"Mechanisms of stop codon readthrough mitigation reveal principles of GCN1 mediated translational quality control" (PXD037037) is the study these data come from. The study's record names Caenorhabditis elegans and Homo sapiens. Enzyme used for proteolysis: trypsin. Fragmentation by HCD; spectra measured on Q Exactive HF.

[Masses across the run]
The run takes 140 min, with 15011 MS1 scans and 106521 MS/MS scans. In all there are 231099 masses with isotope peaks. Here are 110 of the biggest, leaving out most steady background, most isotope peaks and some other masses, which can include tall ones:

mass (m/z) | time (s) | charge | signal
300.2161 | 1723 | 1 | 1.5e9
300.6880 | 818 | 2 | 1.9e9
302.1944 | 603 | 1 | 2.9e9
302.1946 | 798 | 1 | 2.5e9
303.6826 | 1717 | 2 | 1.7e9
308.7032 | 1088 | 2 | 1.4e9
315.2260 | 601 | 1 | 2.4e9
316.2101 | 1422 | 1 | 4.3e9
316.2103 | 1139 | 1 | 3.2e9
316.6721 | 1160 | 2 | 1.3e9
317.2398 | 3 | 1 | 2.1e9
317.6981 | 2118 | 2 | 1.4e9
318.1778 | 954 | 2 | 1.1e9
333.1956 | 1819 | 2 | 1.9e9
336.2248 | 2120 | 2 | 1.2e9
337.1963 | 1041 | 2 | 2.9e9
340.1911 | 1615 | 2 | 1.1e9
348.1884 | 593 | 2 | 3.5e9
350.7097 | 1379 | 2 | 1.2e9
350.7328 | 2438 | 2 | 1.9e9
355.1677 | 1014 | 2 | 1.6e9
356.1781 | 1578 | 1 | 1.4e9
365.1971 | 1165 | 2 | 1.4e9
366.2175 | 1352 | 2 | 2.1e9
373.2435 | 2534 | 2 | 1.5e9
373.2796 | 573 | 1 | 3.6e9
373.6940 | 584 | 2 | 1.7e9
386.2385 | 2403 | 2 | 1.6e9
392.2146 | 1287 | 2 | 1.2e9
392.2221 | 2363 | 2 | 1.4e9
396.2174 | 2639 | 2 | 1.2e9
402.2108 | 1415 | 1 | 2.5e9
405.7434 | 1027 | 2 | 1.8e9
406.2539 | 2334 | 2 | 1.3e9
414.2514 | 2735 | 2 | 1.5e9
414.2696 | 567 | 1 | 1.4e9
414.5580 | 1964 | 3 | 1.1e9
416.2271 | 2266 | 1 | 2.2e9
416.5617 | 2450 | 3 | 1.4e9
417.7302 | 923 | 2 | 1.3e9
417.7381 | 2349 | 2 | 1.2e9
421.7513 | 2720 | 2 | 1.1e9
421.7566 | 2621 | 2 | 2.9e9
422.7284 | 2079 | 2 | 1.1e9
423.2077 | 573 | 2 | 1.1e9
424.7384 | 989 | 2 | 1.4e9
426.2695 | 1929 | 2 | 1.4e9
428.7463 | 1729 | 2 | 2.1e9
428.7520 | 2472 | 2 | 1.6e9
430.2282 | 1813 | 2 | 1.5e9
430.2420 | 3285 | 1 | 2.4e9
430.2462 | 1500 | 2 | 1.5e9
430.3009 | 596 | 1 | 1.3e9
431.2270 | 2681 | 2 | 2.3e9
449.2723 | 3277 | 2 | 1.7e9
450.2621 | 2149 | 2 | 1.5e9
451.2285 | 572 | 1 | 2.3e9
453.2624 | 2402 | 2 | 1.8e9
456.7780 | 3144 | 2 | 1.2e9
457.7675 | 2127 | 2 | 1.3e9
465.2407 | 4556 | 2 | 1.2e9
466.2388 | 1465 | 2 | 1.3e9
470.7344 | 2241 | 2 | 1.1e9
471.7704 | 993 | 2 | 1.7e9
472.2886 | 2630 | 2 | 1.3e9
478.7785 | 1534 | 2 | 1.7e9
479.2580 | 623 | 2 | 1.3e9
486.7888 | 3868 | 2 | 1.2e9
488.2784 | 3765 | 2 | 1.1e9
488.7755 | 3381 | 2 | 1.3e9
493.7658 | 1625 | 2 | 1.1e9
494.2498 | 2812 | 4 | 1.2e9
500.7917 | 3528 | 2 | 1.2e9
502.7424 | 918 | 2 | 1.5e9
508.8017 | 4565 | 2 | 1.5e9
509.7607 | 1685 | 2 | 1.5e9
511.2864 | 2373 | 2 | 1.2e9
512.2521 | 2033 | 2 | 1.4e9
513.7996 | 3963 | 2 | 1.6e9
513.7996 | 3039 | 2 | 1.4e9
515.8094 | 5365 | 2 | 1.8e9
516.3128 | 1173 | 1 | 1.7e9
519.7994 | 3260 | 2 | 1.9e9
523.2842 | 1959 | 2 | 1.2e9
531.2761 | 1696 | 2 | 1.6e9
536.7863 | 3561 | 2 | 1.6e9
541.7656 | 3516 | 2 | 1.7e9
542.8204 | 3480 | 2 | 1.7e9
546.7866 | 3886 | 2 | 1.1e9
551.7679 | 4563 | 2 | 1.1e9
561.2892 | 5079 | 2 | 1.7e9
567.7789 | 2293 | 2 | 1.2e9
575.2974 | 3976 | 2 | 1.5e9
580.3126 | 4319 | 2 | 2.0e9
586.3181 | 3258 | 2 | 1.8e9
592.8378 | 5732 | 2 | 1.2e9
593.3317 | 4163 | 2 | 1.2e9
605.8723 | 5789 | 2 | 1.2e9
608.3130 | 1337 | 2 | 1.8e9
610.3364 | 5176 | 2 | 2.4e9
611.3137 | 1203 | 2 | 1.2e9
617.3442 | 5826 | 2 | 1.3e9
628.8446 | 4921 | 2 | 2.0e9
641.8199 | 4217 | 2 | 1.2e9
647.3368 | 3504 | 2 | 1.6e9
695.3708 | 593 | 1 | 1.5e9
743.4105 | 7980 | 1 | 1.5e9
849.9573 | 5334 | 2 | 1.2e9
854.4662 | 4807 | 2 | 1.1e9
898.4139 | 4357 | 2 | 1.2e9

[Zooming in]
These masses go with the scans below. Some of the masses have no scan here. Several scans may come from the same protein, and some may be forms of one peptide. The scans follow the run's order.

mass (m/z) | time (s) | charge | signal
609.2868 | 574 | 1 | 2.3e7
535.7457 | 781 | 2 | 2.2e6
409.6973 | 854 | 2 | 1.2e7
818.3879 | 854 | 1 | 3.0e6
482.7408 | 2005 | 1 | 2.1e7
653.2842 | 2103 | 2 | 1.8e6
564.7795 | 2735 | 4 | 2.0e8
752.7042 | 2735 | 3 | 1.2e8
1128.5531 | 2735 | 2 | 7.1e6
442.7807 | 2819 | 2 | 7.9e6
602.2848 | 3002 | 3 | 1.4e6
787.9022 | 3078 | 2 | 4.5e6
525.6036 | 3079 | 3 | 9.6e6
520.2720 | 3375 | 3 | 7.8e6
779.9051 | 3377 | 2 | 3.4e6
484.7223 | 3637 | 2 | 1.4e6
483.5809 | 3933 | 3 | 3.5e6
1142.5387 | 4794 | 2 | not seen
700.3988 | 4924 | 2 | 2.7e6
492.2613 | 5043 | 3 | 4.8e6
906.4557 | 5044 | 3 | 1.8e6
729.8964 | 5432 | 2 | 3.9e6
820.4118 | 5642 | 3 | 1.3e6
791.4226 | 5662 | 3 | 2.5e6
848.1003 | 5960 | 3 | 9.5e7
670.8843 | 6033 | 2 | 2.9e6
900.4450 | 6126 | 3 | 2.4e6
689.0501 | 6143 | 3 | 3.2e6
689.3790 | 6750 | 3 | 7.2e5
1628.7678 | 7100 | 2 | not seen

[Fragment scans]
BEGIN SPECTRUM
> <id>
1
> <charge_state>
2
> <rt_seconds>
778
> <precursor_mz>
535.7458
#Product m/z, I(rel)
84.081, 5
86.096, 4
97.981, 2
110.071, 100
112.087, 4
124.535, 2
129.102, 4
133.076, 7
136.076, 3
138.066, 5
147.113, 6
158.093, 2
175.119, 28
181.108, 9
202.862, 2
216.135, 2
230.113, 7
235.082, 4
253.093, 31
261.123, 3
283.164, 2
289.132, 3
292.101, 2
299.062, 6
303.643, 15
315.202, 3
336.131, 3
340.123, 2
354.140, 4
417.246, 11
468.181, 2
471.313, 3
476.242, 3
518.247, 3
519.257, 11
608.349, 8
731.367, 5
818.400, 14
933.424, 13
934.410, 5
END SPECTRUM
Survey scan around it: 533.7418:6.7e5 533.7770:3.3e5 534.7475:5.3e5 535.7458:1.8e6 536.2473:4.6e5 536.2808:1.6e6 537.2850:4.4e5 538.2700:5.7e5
Call: HDSGAADLER (0.99)
Protein: Huntingtin-interacting protein K (HYPK, Q9NX55, Homo sapiens)
Assignments:
110.071 Imm-H
253.093 b2
175.119 y1
818.400 y8
933.424 y9
417.246 y3
731.367 y7
112.087 Imm-R-17
86.096 Imm-L/I
235.082 b2-18
340.123 b3
158.093 y1-17
468.181 b5

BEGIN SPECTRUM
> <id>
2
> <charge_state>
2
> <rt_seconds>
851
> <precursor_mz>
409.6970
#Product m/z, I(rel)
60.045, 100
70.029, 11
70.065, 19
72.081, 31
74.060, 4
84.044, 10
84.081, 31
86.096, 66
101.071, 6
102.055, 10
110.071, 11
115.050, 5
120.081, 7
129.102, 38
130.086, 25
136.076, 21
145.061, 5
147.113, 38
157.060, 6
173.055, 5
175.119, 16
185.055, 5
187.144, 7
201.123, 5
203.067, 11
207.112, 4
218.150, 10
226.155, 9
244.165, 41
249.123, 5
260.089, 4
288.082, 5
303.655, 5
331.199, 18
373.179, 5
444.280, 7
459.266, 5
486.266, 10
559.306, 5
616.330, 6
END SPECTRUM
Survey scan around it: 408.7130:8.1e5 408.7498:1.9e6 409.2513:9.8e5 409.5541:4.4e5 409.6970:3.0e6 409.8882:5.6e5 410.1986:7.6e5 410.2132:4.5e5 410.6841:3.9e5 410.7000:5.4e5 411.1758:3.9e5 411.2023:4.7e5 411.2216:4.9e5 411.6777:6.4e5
Call: SN[+0.9840]GDLSPK (0.98)
Protein: MARCKS-related protein (MARCKSL1, P49006, Homo sapiens)
Assignments:
60.045 a1
86.096 Imm-L/I
244.165 y2
129.102 y1-18
147.113 y1
84.081 Imm-K-17
130.086 y1-17
70.065 Imm-P
331.199 y3
203.067 b2
226.155 y2-18
444.280 y4
616.330 y6
201.123 internal LS
173.055 internal N[+0.9840]G
288.082 internal N[+0.9840]GD
145.061 internal N[+0.9840]G-28
559.306 y5
185.055 b2-18
260.089 b3

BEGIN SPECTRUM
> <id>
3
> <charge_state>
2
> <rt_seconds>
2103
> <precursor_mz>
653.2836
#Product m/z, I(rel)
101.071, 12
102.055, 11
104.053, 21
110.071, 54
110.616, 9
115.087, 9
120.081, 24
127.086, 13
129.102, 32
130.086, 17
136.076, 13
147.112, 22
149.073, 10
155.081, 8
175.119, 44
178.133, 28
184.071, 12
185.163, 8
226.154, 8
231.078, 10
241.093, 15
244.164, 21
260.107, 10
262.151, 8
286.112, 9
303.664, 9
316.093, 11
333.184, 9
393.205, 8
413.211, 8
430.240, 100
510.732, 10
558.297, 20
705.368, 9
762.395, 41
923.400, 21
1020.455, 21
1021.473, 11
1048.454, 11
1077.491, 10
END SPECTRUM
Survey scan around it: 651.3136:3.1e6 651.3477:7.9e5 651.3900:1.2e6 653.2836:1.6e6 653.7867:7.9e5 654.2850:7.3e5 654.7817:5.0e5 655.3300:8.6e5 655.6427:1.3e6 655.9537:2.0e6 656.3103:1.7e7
Call: not identified

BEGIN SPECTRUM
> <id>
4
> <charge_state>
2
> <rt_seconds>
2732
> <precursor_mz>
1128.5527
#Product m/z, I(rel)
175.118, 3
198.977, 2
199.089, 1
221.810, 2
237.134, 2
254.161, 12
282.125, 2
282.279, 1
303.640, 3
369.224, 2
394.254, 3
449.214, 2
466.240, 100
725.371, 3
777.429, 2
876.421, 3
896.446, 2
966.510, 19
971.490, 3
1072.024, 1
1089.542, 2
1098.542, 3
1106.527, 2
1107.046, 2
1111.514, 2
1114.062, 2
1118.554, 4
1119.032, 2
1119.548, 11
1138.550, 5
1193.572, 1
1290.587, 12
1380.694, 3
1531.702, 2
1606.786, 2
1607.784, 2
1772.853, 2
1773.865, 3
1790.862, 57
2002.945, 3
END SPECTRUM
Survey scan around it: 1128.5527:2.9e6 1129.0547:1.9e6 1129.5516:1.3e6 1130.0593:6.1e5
Call: PRPDPSPEIEGDLQPATHGSR (0.90)
Protein: NADH dehydrogenase [ubiquinone] 1 alpha subcomplex subunit 8 (NDUFA8, P51970, Homo sapiens)
Assignments:
466.240 b4
1790.862 y17
966.510 y9
254.161 b2
1290.587 b12
1119.548 prec-18(2+)
1138.550 y11
1118.554 b10
725.371 y7
971.490 b9-18
2002.945 y19
876.421 b8
1773.865 y17-18 M+1
175.118 y1
1380.694 y13
1772.853 y17-18
1607.784 y15 M+1
449.214 b4-17
237.134 b2-17
1606.786 y15

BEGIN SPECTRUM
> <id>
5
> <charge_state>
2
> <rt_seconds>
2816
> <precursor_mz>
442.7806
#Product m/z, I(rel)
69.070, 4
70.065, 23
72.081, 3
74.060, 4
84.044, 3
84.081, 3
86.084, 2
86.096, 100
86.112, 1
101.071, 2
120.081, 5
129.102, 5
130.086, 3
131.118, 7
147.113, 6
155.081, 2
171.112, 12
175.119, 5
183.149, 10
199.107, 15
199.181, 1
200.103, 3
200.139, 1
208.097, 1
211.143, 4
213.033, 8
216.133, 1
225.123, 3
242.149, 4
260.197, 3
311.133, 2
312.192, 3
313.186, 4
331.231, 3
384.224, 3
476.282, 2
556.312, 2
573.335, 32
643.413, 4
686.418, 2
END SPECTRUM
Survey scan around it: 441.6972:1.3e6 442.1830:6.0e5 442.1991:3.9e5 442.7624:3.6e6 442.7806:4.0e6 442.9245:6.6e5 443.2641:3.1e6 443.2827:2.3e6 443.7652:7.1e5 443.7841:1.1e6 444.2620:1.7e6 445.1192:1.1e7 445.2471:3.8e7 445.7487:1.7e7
Call: IQAQLALK (0.70)
Protein: U4/U6 small nuclear ribonucleoprotein Prp3 (PRPF3, O43395, Homo sapiens), if the peptide is right
Assignments:
86.096 Imm-L/I
147.113 y1
129.102 y1-18
313.186 b3
242.149 b2
643.413 y6
130.086 y1-17
84.081 Imm-K-17
260.197 y2
331.231 y3
225.123 b2-17
200.103 internal QA
84.044 Imm-Q-17
384.224 internal AQLA
101.071 Imm-Q

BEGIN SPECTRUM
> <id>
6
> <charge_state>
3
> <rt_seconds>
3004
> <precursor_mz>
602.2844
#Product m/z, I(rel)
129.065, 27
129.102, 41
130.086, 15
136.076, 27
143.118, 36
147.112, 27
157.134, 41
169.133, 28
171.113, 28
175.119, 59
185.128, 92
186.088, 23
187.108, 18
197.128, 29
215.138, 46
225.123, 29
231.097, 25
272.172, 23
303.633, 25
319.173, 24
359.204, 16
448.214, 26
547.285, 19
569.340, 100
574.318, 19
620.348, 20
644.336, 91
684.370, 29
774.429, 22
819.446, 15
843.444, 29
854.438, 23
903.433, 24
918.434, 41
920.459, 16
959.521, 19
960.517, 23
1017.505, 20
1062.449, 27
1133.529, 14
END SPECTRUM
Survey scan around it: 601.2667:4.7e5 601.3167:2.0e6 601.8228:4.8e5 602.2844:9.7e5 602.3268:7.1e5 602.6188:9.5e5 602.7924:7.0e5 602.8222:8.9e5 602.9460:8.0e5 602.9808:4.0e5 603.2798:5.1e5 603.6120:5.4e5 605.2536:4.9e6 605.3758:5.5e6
Call: GAEAANVTGPDGVPVEGSR + a sodium ion in place of a proton (+21.982 Da) (site open) (0.40)
Protein: Y-box-binding protein 3 (YBX3, P16989, Homo sapiens), if the peptide is right
Assignments:
644.336 y6
175.119 y1
1062.449 b12
129.065 b2
448.214 y4
319.173 y3
547.285 y5

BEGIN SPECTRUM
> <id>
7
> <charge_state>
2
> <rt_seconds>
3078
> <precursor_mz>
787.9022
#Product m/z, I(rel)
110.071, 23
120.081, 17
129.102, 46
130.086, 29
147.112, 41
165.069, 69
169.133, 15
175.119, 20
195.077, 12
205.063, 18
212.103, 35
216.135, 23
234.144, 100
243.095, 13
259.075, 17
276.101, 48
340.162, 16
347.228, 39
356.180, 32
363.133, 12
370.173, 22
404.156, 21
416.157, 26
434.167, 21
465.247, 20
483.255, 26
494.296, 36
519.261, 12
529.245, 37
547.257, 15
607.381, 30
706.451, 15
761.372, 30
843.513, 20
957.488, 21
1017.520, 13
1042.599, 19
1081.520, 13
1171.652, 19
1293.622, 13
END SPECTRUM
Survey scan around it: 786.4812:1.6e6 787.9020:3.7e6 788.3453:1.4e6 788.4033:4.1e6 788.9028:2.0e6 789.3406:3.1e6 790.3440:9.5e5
Call: M[+15.9949]QQEAQHVLFLSK (0.99)
Protein: Coiled-coil domain-containing protein 137 (CCDC137, Q6PK04, Homo sapiens)
Assignments:
234.144 y2
276.101 b2
129.102 y1-18
147.112 y1
347.228 y3
494.296 y4
212.103 b2-64
607.381 y5
130.086 y1-17
110.071 Imm-H
216.135 y2-18
404.156 b3
843.513 y7
1171.652 y10
1042.599 y9
120.081 Imm-F
259.075 b2-17
340.162 b3-64
706.451 y6
1081.520 b9

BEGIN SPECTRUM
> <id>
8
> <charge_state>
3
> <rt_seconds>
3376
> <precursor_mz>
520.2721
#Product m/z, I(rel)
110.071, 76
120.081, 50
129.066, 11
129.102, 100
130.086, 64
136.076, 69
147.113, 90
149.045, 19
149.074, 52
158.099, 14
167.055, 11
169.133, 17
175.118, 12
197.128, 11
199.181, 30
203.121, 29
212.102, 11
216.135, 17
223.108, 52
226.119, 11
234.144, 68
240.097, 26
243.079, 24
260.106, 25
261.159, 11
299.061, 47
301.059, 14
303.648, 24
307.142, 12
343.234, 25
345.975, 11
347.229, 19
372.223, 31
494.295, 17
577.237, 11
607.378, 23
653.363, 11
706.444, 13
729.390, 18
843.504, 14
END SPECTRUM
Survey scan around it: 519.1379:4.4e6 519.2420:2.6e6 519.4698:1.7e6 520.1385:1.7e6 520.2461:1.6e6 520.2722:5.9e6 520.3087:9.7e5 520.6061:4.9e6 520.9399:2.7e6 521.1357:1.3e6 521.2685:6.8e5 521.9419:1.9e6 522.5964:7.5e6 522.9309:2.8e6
Against scan 7, the neutral mass is about 16.00 Da lighter. The peaks in common include that scan's y1, y2, y3, y4, y5, y6 and y7. Shifted by that mass: scan 7's b2 to 260.106.
Call: MQQEAQHVLFLSK (0.99)
Protein: Coiled-coil domain-containing protein 137 (CCDC137, Q6PK04, Homo sapiens)
Assignments:
129.102 y1-18
147.113 y1
110.071 Imm-H
234.144 y2
130.086 y1-17
120.081 Imm-F
260.106 b2
243.079 b2-17
607.378 y5
347.229 y3
494.295 y4
216.135 y2-18
843.504 y7
706.444 y6
261.159 internal LF

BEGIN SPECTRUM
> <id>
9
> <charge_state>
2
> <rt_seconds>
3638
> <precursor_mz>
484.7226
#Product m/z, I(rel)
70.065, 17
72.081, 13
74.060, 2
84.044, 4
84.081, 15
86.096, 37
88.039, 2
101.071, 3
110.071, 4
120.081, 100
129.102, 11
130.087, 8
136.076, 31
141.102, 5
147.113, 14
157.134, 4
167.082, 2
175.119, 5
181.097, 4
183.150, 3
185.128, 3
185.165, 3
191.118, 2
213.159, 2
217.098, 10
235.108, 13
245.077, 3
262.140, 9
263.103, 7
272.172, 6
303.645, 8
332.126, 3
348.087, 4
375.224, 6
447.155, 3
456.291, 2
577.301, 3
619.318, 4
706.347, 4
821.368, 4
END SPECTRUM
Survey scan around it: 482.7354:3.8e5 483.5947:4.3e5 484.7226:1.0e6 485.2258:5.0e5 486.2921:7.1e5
Call: FDECVLDK (0.99)
Protein: NADH dehydrogenase [ubiquinone] 1 alpha subcomplex subunit 8 (NDUFA8, P51970, Homo sapiens)
Assignments:
120.081 Imm-F
86.096 Imm-L/I
84.081 Imm-K-17
147.113 y1
72.081 Imm-V
235.108 a2
129.102 y1-18
262.140 y2
130.087 y1-17
263.103 b2
375.224 y3
348.087 internal DEC
706.347 y6
84.044 Imm-E-18
821.368 y7
185.165 internal VL-28
577.301 y5
447.155 internal DECV
245.077 internal DE
332.126 internal ECV
213.159 internal VL
88.039 Imm-D

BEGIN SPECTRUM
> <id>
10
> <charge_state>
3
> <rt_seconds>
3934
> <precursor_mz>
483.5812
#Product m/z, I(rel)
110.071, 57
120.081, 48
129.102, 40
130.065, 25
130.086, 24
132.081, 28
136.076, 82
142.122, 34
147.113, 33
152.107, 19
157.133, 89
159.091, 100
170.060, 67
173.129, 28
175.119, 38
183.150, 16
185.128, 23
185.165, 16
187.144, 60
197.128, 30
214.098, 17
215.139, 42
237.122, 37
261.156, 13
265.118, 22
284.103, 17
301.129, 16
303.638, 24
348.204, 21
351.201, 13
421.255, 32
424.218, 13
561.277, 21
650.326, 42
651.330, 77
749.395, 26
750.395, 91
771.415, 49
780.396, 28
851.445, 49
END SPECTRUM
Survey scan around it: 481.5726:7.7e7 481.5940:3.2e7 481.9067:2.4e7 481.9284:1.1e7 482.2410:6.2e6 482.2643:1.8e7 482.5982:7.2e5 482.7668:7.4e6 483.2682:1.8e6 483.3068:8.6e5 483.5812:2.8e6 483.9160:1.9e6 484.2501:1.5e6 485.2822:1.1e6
Call: WNTYIPLHYNK (0.99)
Protein: Starch-binding domain-containing protein 1 (STBD1, O95210, Homo sapiens)
Assignments:
159.091 Imm-W
136.076 Imm-Y
110.071 Imm-H
771.415 y6
129.102 y1-18
147.113 y1
130.086 y1-17
561.277 y4
348.204 internal PLH
284.103 b2-17
301.129 b2
261.156 y2
424.218 y3

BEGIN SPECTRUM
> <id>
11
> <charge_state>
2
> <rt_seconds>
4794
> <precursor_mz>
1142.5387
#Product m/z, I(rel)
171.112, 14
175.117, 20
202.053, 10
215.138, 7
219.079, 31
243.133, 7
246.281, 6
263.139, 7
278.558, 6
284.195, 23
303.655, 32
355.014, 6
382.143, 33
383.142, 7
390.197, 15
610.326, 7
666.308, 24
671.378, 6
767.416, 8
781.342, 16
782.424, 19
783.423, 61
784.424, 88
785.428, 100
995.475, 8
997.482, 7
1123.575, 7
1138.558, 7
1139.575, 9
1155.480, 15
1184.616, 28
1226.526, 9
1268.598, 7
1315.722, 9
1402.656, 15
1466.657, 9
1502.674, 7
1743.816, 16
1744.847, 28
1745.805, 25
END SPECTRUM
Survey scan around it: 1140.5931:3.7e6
Call: VALLEQQM[+15.9949]QAC[+57.0215]TLDFENEK picked at isotope +1 (0.90)
Protein: Centrosomal protein of 55 kDa (CEP55, Q53EZ4, Homo sapiens)
Assignments:
666.308 y5
284.195 b3
781.342 y6
1155.480 y9
390.197 y3
171.112 b2
1226.526 y10
995.475 y8

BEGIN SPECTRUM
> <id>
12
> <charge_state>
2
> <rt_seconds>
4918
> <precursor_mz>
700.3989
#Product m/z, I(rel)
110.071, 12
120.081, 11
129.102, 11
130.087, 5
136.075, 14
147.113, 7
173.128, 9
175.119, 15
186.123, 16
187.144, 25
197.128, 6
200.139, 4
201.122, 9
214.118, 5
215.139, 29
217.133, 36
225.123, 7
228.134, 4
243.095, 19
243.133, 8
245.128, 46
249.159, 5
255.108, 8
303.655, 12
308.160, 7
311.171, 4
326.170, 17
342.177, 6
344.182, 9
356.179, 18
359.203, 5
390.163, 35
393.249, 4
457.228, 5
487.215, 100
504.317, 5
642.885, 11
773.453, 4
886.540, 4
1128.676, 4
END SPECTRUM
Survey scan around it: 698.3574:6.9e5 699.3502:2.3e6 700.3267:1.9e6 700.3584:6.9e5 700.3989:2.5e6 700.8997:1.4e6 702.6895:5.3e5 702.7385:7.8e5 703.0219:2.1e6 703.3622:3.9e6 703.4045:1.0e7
Call: DRIEITSLLPSR (0.99)
Protein: Nucleoporin Nup43 (NUP43, Q8NFH3, Homo sapiens)
Assignments:
245.128 y2-17
175.119 y1
642.885 y11(2+)
255.108 b2-17
342.177 y3-17
359.203 y3
1128.676 y10
886.540 y8
773.453 y7

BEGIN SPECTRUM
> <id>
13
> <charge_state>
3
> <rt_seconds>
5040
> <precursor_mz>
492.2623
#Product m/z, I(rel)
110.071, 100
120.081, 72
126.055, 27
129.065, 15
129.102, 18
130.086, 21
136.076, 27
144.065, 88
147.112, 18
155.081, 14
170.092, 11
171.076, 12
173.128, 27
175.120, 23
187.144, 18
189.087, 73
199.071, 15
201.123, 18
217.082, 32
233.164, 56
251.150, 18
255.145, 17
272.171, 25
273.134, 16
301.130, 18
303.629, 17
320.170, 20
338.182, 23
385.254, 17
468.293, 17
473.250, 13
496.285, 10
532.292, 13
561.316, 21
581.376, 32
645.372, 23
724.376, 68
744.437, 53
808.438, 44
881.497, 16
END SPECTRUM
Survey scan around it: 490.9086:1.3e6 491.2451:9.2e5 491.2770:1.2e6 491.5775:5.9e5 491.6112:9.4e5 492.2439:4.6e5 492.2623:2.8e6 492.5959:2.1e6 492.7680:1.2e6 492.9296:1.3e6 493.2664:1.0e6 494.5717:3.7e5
Call: DTLSIHYLM[+15.9949]LPR (0.99)
Protein: Isoleucine--tRNA ligase, cytoplasmic (IARS1, P41252, Homo sapiens)
Assignments:
110.071 Imm-H
189.087 a2
744.437 y6-64
808.438 y6
217.082 b2
581.376 y5-64
136.076 Imm-Y
272.171 y2
645.372 y5
338.182 internal SIH
175.120 y1
320.170 internal SIH-18
255.145 y2-17
385.254 y3
468.293 y4-64
881.497 y7-64
199.071 b2-18
532.292 y4
473.250 y7(2+)

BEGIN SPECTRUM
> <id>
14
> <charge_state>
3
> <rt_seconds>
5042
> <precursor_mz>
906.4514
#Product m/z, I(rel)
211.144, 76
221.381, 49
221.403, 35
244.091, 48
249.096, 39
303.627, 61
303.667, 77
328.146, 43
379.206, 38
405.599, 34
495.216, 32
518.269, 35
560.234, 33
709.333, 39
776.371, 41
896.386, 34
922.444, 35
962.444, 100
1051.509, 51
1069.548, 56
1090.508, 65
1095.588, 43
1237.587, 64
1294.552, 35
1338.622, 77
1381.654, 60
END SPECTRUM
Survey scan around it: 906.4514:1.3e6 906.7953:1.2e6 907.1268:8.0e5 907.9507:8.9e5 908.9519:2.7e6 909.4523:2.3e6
Call: QLHEFAITEPLVTFQGETENREK picked at isotope +1 (0.85)
Protein: Centrosomal protein of 55 kDa (CEP55, Q53EZ4, Homo sapiens)
Assignments:
962.444 y8
1338.622 y11
1090.508 y9
1237.587 y10
1069.548 b9
1051.509 b9-18
328.146 internal TEP
709.333 b6-17
379.206 b3

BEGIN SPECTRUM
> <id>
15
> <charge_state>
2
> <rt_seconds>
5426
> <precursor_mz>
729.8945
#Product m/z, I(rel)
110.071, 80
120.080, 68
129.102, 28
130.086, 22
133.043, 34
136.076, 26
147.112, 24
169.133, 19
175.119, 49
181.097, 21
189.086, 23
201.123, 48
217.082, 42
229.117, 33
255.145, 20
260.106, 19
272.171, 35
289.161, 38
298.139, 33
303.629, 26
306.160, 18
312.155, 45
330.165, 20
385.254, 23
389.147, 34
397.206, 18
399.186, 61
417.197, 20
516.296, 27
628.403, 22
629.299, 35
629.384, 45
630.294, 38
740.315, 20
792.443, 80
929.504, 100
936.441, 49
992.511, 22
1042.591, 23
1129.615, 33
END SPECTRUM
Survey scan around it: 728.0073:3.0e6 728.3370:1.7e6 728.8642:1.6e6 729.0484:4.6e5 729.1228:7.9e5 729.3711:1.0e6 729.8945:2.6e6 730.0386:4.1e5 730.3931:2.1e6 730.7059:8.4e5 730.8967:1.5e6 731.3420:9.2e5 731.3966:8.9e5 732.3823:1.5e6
Against scan 13, the neutral mass is about 15.99 Da lighter. Recurring here: that scan's b2, y1, y2 and y3. Shifted by that mass: scan 13's y4 to 516.296, y5 to 629.384, y6 to 792.443.
Call: DTLSIHYLMLPR (0.99)
Protein: Isoleucine--tRNA ligase, cytoplasmic (IARS1, P41252, Homo sapiens)
Assignments:
929.504 y7
792.443 y6
110.071 Imm-H
399.186 b4-18
175.119 y1
201.123 internal LS
312.155 b3-18
629.384 y5
217.082 b2
272.171 y2
1129.615 y9
516.296 y4
136.076 Imm-Y
385.254 y3
189.086 a2
1042.591 y8
330.165 b3
255.145 y2-17
417.197 b4

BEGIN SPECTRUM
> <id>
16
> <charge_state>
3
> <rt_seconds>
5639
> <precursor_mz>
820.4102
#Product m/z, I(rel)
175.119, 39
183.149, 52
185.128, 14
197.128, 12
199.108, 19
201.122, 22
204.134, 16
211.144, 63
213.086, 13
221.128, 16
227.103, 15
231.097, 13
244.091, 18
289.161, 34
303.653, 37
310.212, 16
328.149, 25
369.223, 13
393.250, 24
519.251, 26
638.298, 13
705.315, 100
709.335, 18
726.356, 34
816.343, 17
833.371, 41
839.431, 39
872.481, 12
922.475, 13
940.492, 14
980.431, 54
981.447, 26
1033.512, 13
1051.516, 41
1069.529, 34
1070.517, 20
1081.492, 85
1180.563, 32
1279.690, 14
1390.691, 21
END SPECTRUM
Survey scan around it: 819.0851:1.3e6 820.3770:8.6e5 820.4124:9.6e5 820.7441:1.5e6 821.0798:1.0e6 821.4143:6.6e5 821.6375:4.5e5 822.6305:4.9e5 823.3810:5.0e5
Call: QLHEFAITEPLVTFQGETENR (0.99)
Protein: Centrosomal protein of 55 kDa (CEP55, Q53EZ4, Homo sapiens)
Assignments:
705.315 y6
1081.492 y9
211.144 internal PL
980.431 y8
183.149 internal PL-28
833.371 y7
1051.516 b9-18
839.431 b7
175.119 y1
289.161 y2
726.356 b6
1069.529 b9
1180.563 y10
519.251 y4
328.149 internal TEP
201.122 internal VT
1390.691 y12
199.108 internal EP-28
709.335 b6-17
244.091 internal EN
816.343 y7-17
310.212 internal PLV
227.103 internal EP
940.492 b8
185.128 internal AI
231.097 internal TE
213.086 internal TE-18
638.298 b5-17
922.475 b8-18

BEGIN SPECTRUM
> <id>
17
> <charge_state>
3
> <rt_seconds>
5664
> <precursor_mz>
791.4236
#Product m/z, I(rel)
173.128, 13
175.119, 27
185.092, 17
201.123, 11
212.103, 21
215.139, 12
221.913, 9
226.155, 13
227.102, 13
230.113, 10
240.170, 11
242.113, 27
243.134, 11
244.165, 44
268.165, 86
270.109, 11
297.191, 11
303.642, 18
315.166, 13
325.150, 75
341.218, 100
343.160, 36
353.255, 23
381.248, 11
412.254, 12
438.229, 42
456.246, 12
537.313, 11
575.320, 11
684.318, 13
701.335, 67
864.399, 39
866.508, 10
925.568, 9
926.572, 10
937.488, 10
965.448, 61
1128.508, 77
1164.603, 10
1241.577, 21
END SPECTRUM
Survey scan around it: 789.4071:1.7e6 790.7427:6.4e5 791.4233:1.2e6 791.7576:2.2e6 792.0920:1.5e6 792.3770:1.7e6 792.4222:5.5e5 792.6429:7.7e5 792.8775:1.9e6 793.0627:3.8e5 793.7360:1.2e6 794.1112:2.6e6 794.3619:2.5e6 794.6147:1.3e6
Call: PGLIGNANMVGLANLHAM[+15.9949]GIAPPK (0.90)
Protein: U4/U6 small nuclear ribonucleoprotein Prp3 (PRPF3, O43395, Homo sapiens)
Assignments:
341.218 y3
268.165 b3
244.165 y2
353.255 a4
226.155 y2-18
412.254 y4
381.248 b4
240.170 a3
937.488 y9

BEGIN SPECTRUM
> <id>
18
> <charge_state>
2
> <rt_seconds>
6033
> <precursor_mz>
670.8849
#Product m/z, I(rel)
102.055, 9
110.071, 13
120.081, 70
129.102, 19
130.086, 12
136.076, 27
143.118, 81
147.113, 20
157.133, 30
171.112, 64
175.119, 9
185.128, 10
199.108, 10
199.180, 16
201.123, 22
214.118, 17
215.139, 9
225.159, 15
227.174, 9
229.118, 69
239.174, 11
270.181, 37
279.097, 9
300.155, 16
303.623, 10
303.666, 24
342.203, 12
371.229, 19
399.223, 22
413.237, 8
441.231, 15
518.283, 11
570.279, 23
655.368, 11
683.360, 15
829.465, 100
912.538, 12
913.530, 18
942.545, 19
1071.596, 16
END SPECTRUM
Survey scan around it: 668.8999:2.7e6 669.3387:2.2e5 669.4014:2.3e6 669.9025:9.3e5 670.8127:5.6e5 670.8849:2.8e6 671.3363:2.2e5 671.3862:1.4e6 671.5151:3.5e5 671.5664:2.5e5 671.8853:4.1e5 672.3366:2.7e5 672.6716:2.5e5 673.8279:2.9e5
Call: GIVELPTLEELK (0.99)
Protein: NADH dehydrogenase [ubiquinone] 1 alpha subcomplex subunit 8 (NDUFA8, P51970, Homo sapiens)
Assignments:
829.465 y7
143.118 a2
229.118 internal VE
171.112 b2
270.181 b3
570.279 internal PTLEE
399.223 b4
201.123 internal VE-28
147.113 y1
371.229 y3-18
129.102 y1-18
942.545 y8
1071.596 y9
683.360 internal PTLEEL
441.231 internal ELPT
130.086 y1-17
342.203 internal IVE
518.283 y4
199.108 internal PT
215.139 internal TL
102.055 Imm-E

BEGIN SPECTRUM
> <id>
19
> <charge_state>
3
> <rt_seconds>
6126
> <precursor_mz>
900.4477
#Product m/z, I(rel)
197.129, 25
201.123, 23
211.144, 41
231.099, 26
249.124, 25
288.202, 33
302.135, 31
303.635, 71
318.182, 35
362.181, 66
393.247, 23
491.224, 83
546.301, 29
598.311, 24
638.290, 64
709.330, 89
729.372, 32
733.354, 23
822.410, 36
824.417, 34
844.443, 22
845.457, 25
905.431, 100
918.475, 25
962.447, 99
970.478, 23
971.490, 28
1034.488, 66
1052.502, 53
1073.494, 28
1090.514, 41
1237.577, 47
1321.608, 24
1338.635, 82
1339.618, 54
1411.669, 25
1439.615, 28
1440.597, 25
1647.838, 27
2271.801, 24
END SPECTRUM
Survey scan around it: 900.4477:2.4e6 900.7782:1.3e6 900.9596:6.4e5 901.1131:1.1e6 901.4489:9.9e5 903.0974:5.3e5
Call: [-17.0265]-QLHEFAITEPLVTFQGETENREK (0.99)
Protein: Centrosomal protein of 55 kDa (CEP55, Q53EZ4, Homo sapiens)
Assignments:
905.431 y7
962.447 y8
709.330 b6
491.224 b4
1338.635 y11
362.181 b3
1034.488 b9-18
638.290 b5
1052.502 b9
1237.577 y10
1090.514 y9
211.144 internal PL
822.410 b7
824.417 y14(2+)
546.301 y4
1073.494 y9-17
1647.838 y14
231.099 internal TE
249.124 internal TF
197.129 a2
1321.608 y11-17
201.123 internal VT

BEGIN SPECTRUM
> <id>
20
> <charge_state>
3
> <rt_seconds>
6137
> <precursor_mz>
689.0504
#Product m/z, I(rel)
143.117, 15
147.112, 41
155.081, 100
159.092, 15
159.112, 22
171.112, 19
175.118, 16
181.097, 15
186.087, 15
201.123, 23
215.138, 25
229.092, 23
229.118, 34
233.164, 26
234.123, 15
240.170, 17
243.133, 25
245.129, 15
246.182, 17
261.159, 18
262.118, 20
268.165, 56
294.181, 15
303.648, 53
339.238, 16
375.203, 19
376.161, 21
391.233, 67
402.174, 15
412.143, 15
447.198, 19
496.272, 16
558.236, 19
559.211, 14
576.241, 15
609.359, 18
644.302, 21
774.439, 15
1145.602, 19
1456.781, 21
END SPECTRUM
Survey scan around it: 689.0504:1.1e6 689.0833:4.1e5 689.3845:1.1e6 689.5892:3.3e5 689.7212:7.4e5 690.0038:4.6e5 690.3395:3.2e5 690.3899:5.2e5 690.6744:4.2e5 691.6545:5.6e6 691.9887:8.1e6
Call: PGIVELPTLEELK[+57.0215]VDEVK (0.35)
Protein: NADH dehydrogenase [ubiquinone] 1 alpha subcomplex subunit 8 (NDUFA8, P51970, Homo sapiens), if the peptide is right
Assignments:
155.081 b2
268.165 b3
147.112 y1
1456.781 y12
1145.602 y9
609.359 b6
240.170 a3
246.182 y2
496.272 b5
774.439 y6

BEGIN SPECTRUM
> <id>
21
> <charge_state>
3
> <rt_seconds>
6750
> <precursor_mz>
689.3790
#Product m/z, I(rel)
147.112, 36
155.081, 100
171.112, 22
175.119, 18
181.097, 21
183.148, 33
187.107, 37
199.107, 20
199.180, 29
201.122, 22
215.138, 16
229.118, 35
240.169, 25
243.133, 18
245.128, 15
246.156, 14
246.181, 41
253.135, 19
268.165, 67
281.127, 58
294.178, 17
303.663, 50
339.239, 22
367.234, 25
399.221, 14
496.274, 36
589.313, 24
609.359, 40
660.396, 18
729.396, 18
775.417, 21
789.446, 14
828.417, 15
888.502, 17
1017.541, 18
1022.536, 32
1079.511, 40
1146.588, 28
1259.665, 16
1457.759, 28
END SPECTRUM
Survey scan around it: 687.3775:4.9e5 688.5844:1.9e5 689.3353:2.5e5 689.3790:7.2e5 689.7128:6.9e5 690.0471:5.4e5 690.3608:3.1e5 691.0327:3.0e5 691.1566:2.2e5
Call: PGIVELPTLEELK[+58.0055]VDEVK (0.75)
Protein: NADH dehydrogenase [ubiquinone] 1 alpha subcomplex subunit 8 (NDUFA8, P51970, Homo sapiens), if the peptide is right
Assignments:
155.081 b2
268.165 b3
246.181 y2
609.359 b6
496.274 b5
147.112 y1
229.118 internal VE
1457.759 y12
1146.588 y9
367.234 b4
240.169 a3
589.313 y5
201.122 internal VE-28
171.112 internal GI
339.239 a4
775.417 y6
181.097 internal PT-18
199.107 internal PT
1017.541 y8
243.133 internal EL
729.396 y12(2+)
888.502 y7
215.138 internal TL
1259.665 y10
789.446 b8-18
399.221 internal GIVE

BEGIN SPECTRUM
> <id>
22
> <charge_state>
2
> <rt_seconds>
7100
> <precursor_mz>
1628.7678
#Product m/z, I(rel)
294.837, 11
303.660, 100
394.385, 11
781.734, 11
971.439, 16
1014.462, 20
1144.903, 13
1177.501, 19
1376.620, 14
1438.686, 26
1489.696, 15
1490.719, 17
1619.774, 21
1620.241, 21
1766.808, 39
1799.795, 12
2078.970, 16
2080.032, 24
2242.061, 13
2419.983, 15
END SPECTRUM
Call: DSLGDFIEHYAQLGPSSPEQLAAGAEEGGGPR picked at isotope +1 (0.60)
Protein: Transcriptional regulator protein Pur-beta (PURB, Q96QR8, Homo sapiens), if the peptide is right
Assignments:
1766.808 y19
1438.686 y15
1619.774 prec-17(2+)
1014.462 b9
1177.501 b10
2078.970 y22
971.439 y11
1489.696 b13
1376.620 b12
2242.061 y23
1799.795 b17-18

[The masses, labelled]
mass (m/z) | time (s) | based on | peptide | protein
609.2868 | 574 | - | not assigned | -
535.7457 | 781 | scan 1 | HDSGAADLER | HYPK
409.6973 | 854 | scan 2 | SN[+0.9840]GDLSPK | MARCKSL1
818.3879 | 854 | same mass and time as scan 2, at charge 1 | SN[+0.9840]GDLSPK | MARCKSL1
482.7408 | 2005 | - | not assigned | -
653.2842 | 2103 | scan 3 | not assigned | -
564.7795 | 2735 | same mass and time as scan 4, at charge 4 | PRPDPSPEIEGDLQPATHGSR | NDUFA8
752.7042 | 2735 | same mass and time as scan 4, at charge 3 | PRPDPSPEIEGDLQPATHGSR | NDUFA8
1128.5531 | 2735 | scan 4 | PRPDPSPEIEGDLQPATHGSR | NDUFA8
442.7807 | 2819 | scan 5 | IQAQLALK (uncertain) | PRPF3, if the peptide is right
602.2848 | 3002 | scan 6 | GAEAANVTGPDGVPVEGSR, carrying a sodium ion in place of a proton (+21.982 Da) at an undetermined site (only a guess) | YBX3, if the peptide is right
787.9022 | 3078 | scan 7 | M[+15.9949]QQEAQHVLFLSK | CCDC137
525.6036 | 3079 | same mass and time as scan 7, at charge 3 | M[+15.9949]QQEAQHVLFLSK | CCDC137
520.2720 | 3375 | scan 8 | MQQEAQHVLFLSK | CCDC137
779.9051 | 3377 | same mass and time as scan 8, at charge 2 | MQQEAQHVLFLSK | CCDC137
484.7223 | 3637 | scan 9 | FDECVLDK | NDUFA8
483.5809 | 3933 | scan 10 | WNTYIPLHYNK | STBD1
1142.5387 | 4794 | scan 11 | VALLEQQM[+15.9949]QAC[+57.0215]TLDFENEK picked at isotope +1 | CEP55
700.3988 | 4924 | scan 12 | DRIEITSLLPSR | NUP43
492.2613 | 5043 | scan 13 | DTLSIHYLM[+15.9949]LPR | IARS1
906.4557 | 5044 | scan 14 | QLHEFAITEPLVTFQGETENREK picked at isotope +1 | CEP55
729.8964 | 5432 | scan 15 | DTLSIHYLMLPR | IARS1
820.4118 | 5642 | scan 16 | QLHEFAITEPLVTFQGETENR | CEP55
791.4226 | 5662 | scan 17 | PGLIGNANMVGLANLHAM[+15.9949]GIAPPK | PRPF3
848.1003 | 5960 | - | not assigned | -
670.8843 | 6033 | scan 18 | GIVELPTLEELK | NDUFA8
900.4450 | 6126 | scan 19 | [-17.0265]-QLHEFAITEPLVTFQGETENREK | CEP55
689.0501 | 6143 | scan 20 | PGIVELPTLEELK[+57.0215]VDEVK (only a guess) | NDUFA8, if the peptide is right
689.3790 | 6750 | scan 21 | PGIVELPTLEELK[+58.0055]VDEVK (uncertain) | NDUFA8, if the peptide is right
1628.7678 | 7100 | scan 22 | DSLGDFIEHYAQLGPSSPEQLAAGAEEGGGPR picked at isotope +1 (uncertain) | PURB, if the peptide is right

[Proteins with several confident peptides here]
- Scans 4, 9 and 18: 3 peptides of NADH dehydrogenase [ubiquinone] 1 alpha subcomplex subunit 8 (NDUFA8, P51970, Homo sapiens). These scans cover residues 3-14, 107-114 and 146-166 of its 172 residues. Scans 20 and 21 may belong here too.
- Scans 11, 14, 16 and 19: 3 peptides of Centrosomal protein of 55 kDa (CEP55, Q53EZ4, Homo sapiens). These scans cover residues 349-367 and 399-421 of its 464 residues.